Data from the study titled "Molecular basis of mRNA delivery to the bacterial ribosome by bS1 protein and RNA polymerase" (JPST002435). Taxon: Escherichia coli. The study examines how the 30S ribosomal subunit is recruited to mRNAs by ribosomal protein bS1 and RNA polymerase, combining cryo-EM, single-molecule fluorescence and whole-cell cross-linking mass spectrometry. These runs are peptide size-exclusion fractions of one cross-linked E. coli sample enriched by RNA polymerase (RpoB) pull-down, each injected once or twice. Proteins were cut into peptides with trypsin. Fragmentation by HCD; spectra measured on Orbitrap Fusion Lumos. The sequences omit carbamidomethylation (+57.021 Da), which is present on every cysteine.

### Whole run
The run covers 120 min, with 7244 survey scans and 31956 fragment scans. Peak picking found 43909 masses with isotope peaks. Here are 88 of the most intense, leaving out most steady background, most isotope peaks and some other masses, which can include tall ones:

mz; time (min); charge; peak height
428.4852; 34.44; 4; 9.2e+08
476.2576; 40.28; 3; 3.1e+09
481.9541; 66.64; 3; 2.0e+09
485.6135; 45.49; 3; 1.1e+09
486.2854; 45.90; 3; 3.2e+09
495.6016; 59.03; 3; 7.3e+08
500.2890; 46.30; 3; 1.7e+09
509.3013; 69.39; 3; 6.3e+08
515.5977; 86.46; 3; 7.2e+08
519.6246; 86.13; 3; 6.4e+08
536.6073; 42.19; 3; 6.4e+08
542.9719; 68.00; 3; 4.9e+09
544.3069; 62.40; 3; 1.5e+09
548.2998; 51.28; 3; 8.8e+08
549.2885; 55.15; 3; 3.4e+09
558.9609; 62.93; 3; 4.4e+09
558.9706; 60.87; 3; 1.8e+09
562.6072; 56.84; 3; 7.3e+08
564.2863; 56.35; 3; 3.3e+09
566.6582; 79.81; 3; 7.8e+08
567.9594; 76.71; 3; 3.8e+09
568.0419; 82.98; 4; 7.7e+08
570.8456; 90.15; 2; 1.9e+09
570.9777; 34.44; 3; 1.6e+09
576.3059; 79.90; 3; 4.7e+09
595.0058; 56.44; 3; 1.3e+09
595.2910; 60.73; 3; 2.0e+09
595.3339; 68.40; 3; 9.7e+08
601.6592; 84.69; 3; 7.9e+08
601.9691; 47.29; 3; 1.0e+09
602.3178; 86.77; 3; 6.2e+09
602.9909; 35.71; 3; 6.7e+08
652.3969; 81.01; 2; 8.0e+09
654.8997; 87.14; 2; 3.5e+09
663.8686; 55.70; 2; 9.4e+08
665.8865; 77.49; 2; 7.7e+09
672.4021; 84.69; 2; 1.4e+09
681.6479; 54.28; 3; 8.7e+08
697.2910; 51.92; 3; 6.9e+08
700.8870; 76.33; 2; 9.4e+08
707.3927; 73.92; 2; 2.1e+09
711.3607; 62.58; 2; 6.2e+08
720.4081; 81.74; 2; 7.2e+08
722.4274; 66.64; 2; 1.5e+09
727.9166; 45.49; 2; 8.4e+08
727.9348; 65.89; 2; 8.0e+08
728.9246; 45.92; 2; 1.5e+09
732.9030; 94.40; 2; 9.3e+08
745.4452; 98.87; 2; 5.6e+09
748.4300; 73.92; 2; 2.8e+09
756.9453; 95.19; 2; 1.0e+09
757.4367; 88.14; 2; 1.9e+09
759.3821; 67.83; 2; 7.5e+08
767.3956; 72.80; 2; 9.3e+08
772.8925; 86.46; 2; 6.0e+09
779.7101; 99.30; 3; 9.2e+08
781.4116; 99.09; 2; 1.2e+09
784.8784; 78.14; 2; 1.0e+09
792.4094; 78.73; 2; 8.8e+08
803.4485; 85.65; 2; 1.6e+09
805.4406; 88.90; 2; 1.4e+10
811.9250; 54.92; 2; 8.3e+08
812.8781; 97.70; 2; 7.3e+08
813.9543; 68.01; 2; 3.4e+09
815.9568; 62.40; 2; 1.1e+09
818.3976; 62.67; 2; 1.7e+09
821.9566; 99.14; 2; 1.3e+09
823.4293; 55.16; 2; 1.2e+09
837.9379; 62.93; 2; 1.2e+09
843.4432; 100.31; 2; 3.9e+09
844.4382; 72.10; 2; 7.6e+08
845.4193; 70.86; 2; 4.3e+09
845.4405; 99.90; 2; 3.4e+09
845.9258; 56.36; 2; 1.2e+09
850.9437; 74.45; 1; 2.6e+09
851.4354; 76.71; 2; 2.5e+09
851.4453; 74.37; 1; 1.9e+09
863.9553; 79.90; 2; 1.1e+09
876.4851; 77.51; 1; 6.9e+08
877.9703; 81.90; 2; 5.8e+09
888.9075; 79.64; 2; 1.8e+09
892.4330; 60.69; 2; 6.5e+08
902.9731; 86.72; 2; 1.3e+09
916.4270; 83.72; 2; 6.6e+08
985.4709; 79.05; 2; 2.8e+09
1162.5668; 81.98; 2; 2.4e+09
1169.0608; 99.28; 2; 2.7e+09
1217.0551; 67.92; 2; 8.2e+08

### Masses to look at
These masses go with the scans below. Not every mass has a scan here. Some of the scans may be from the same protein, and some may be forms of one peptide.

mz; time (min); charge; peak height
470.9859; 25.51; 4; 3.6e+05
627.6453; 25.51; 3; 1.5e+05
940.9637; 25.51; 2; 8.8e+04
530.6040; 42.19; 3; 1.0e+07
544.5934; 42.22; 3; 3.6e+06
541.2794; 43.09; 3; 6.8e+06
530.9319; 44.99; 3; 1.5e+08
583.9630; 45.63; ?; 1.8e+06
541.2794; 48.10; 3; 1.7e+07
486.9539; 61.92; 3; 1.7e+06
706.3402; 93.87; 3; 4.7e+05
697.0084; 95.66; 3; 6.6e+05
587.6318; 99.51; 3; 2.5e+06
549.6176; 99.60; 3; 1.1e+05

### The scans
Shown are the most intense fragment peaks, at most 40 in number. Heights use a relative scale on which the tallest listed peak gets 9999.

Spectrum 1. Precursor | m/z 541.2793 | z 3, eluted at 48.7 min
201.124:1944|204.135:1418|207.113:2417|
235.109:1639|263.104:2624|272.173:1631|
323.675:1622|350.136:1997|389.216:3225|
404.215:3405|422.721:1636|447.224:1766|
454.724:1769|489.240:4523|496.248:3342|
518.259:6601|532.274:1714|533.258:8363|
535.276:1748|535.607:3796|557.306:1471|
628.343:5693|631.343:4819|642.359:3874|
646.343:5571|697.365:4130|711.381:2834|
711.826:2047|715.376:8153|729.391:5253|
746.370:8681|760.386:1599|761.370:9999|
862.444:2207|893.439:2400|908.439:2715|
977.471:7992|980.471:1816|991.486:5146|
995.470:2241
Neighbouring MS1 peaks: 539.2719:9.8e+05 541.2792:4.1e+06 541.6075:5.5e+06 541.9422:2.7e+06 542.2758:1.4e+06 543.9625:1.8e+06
Peaks accounted for: -
Interpretation: unidentified

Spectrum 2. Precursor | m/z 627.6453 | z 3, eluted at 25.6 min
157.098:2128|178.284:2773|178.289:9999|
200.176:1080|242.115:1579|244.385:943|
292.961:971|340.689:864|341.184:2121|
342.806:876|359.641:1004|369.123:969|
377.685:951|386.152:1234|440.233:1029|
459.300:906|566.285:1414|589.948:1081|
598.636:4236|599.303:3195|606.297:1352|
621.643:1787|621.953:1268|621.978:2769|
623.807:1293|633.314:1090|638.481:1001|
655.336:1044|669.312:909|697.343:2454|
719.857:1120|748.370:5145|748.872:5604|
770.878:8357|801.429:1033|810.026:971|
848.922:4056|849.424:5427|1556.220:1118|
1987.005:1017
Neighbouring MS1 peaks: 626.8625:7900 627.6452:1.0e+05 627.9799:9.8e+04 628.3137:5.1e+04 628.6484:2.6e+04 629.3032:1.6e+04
Peaks accounted for:
mz,ion
770.878,y14^2
849.424,y16^2 iso1
598.636,y17^3
848.922,y16^2
621.978,precursor-18^3 iso1
697.343,y13^2
157.098,a2
341.184,b4
621.643,precursor-18^3
242.115,b3
566.285,y16^3
623.807,y12^2
633.314,b12^2
801.429,y8
Interpretation: SPGVFFDSDKGKTHSSGK
Confidence: probable
From: DNA-directed RNA polymerase subunit beta (rpoB, P0A8V4)

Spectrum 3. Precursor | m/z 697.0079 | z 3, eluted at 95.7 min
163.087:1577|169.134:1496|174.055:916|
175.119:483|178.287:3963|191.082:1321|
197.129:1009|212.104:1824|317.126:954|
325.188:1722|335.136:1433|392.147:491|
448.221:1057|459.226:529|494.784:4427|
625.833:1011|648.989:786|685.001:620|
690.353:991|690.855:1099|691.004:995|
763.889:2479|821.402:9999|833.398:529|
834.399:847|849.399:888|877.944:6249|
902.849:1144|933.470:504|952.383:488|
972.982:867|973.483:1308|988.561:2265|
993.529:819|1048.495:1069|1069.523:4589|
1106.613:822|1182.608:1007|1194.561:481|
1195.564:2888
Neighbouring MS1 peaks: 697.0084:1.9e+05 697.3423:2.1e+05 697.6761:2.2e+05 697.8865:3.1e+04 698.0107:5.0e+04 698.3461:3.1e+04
Peaks accounted for:
mz,ion
821.402,y13^2
877.944,y14^2
494.784,y8^2
763.889,y12^2
988.561,y8
335.136,b3
973.483,y15^2 iso1
690.855,y11^2 iso1
448.221,b4
625.833,y10^2
691.004,precursor-18^3
690.353,y11^2
317.126,b3-18
972.982,y15^2
648.989,y15^3
392.147,internal DFE
175.119,y1
Interpretation: GSW[+3.9949]LDFEFDPKDNLFVR
Confidence: probable
From: DNA-directed RNA polymerase subunit beta (rpoB, P0A8V4)

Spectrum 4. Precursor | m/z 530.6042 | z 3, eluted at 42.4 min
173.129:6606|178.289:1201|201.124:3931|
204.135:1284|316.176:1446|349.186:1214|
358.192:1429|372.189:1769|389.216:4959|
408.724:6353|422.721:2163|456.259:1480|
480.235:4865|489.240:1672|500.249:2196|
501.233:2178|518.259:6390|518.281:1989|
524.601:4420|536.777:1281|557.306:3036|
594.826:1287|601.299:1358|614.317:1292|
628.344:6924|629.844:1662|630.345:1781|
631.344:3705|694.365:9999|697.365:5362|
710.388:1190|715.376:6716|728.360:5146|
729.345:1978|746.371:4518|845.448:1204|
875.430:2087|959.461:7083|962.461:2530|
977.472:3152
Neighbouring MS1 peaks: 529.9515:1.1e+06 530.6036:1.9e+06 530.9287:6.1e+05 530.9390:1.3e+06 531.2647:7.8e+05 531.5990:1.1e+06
Peaks accounted for:
mz,ion
959.461,b9
628.344,b6
715.376,b7
518.259,y5
697.365,b7-18
728.360,y7
389.216,y4
480.235,b9^2
524.601,precursor-18^3
631.344,y6
557.306,b5
962.461,y9
500.249,y5-18
501.233,y5-17
422.721,b8-18^2
875.430,y8
372.189,y4-17
456.259,b4
316.176,y6^2
358.192,b7^2
601.299,b11^2
614.317,y6-17
204.135,y2
536.777,b10^2
349.186,b7-18^2
Interpretation: LRGETASFD[-18.0106]IEANGK
Confidence: uncertain
Other possibilities: LRGETAS[-18.0106]FDIEANGK (outside chance)
From: DNA-directed RNA polymerase subunit beta (rpoB, P0A8V4), if the peptide is right

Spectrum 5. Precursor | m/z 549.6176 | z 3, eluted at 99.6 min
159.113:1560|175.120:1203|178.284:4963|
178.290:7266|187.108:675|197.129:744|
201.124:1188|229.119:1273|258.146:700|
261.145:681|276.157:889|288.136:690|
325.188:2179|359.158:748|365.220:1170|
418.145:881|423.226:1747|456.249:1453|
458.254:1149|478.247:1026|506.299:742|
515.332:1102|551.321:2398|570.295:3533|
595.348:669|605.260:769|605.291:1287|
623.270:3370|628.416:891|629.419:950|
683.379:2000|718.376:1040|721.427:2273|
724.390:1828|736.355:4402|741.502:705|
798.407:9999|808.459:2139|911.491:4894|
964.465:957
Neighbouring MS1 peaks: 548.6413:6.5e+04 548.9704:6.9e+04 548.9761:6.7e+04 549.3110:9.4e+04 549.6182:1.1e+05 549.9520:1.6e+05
Peaks accounted for:
mz,ion
798.407,y6
911.491,y7
736.355,b6
570.295,y4
623.270,b5
683.379,y5
423.226,y3
456.249,y7^2
229.119,internal LD
201.124,internal LD-28
964.465,b8
276.157,y2
605.260,b5-18
359.158,internal TEQ
258.146,y2-18
Interpretation: YTTEQILDLFFEK
Confidence: secure
From: DNA-directed RNA polymerase subunit beta (rpoB, P0A8V4)

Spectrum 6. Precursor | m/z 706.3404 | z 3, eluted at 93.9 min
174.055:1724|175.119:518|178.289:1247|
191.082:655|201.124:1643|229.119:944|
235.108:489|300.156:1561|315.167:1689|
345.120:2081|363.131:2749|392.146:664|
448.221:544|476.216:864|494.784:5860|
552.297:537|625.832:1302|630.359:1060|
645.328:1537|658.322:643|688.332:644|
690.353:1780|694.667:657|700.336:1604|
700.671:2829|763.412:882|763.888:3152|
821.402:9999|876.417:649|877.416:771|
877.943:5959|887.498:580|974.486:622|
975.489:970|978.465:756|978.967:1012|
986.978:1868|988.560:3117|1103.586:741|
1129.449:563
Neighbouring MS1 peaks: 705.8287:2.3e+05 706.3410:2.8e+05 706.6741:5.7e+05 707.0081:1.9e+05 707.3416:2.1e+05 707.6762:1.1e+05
Relative to scan 3, this peptide measures about 28.00 Da heavier. Recurring here: that scan's y1, y8, y8^2, y10^2, y11^2, y12^2, y13^2 and y14^2. Shifted by that mass, divided by the ion's charge: scan 3's b3 to 363.131, b4 to 476.216, y15^2 to 986.978, y15^3 to 658.322.
Peaks accounted for:
mz,ion
821.402,y13^2
877.943,y14^2
494.784,y8^2
763.888,y12^2
988.560,y8
700.671,precursor-17^3
363.131,b3
345.120,b3-18
986.978,y15^2
690.353,y11^2
201.124,internal LD-28
700.336,precursor-18^3
625.832,y10^2
978.967,y15-17^2 iso1
229.119,internal LD
763.412,y6
476.216,b4
978.465,y15-17^2
1103.586,y9
392.146,internal DFE
658.322,y15^3
1129.449,b9
448.221,a4
552.297,y9^2
175.119,y1
Interpretation: GSW[+31.9898]LDFEFDPKDNLFVR
Confidence: probable
From: DNA-directed RNA polymerase subunit beta (rpoB, P0A8V4)

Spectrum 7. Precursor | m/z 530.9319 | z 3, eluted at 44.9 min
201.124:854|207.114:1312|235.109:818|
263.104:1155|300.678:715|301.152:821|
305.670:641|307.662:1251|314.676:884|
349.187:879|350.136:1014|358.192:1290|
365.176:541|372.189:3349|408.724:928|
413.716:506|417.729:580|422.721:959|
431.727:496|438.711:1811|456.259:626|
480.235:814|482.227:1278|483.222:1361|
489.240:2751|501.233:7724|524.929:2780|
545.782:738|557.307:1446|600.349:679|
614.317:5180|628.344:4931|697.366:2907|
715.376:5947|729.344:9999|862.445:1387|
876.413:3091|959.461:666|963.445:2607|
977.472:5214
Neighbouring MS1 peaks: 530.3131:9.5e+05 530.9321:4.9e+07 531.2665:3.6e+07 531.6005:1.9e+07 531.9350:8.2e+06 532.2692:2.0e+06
Peaks accounted for:
mz,ion
729.344,y7
501.233,y5
715.376,b7
977.472,b9
614.317,y6
628.344,b6
372.189,y4
876.413,y8
697.366,b7-18
524.929,precursor-18^3
489.240,b9^2
963.445,y9
438.711,y8^2
557.307,b5
862.445,b8
483.222,y5-18
207.114,internal SF-28
358.192,b7^2
482.227,y9^2
307.662,y6^2
263.104,internal FD
350.136,internal SFD
422.721,b8-18^2
314.676,b6^2
349.187,b7-18^2
301.152,y3
235.109,internal SF
480.235,b9-18^2
545.782,b10^2
600.349,a6
959.461,b9-18
305.670,b6-18^2
456.259,b4
365.176,y7^2
431.727,b8^2
Interpretation: LRGETASFDIEAN[-17.0265]GK
Confidence: favoured
From: DNA-directed RNA polymerase subunit beta (rpoB, P0A8V4), if the peptide is right

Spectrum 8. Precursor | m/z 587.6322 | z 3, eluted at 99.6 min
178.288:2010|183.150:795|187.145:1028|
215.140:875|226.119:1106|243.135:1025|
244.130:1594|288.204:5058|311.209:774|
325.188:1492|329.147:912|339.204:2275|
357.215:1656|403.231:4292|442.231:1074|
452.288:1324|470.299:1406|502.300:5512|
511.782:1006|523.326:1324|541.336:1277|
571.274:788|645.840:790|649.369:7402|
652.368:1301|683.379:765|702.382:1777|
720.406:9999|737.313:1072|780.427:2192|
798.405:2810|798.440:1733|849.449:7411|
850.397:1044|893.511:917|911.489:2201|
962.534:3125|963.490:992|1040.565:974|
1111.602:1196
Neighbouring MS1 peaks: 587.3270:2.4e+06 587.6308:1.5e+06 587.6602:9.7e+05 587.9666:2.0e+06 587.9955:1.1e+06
Against scan 5, the neutral mass is about 114.04 Da heavier. Recurring here: scan 5's y5, y6 and y7. Shifted by that mass: that scan's b5 to 737.313 (b6 here), b6 to 850.397 (b7 here).
Peaks accounted for:
mz,ion
798.405,y6
911.489,y7
737.313,b6
850.397,b7
963.490,b8
683.379,y5
Interpretation: NYTTEQILDLFFEK
Confidence: favoured
From: DNA-directed RNA polymerase subunit beta (rpoB, P0A8V4), if the peptide is right

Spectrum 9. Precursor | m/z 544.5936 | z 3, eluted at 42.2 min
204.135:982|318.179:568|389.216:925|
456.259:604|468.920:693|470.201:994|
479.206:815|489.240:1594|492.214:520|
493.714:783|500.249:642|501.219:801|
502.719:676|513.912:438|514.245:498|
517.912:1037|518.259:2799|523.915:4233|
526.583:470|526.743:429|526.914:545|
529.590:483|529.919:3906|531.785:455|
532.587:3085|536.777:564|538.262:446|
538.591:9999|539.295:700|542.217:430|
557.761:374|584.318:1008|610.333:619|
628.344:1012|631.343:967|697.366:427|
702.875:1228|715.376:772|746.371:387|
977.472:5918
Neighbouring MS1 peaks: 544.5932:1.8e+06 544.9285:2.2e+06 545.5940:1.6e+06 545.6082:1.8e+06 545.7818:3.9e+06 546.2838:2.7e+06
Peaks accounted for: -
Interpretation: no peptide assigned

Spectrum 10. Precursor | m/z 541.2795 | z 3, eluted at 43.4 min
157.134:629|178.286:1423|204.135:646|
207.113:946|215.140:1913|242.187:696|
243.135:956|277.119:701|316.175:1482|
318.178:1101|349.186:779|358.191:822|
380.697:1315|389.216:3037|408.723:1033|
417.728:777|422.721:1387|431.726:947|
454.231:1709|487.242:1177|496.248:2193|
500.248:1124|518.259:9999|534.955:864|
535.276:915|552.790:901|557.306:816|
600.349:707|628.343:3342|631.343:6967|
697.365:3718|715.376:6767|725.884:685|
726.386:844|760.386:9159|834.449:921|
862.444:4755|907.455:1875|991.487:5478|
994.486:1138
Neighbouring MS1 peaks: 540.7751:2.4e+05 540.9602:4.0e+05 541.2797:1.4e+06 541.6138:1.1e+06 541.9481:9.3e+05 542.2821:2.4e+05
Peaks accounted for: -
Interpretation: unidentified

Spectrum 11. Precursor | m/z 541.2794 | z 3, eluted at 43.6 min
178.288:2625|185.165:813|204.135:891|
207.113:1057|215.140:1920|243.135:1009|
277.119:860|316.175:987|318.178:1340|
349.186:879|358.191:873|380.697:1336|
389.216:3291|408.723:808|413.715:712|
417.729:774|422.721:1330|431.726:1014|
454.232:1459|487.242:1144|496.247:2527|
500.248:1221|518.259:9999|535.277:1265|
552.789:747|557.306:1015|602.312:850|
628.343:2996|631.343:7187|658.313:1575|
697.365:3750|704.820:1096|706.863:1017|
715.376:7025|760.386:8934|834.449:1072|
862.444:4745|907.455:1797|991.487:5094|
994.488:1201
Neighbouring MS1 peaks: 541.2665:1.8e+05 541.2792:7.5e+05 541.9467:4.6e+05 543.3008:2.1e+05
Peaks accounted for: -
Interpretation: no confident match

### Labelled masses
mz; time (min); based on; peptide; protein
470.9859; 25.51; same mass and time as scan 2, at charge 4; SPGVFFDSDKGKTHSSGK; rpoB
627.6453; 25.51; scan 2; SPGVFFDSDKGKTHSSGK; rpoB
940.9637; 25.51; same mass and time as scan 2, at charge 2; SPGVFFDSDKGKTHSSGK; rpoB
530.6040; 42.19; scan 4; LRGETASFD[-18.0106]IEANGK (uncertain); rpoB, if the peptide is right
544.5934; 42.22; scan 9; unknown; -
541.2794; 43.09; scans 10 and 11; unknown; -
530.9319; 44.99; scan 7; LRGETASFDIEAN[-17.0265]GK (uncertain); rpoB, if the peptide is right
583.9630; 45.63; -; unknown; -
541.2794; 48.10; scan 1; unknown; -
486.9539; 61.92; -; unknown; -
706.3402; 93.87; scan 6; GSW[+31.9898]LDFEFDPKDNLFVR; rpoB
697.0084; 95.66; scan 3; GSW[+3.9949]LDFEFDPKDNLFVR; rpoB
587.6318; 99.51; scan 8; NYTTEQILDLFFEK (uncertain); rpoB, if the peptide is right
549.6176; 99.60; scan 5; YTTEQILDLFFEK; rpoB

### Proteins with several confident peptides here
- Scans 2, 3, 5 and 6: 3 peptides of DNA-directed RNA polymerase subunit beta (rpoB, P0A8V4). These scans cover residues 152-169, 181-197 and 215-227 of its 1342 residues. Scans 4, 7 and 8 may belong here too.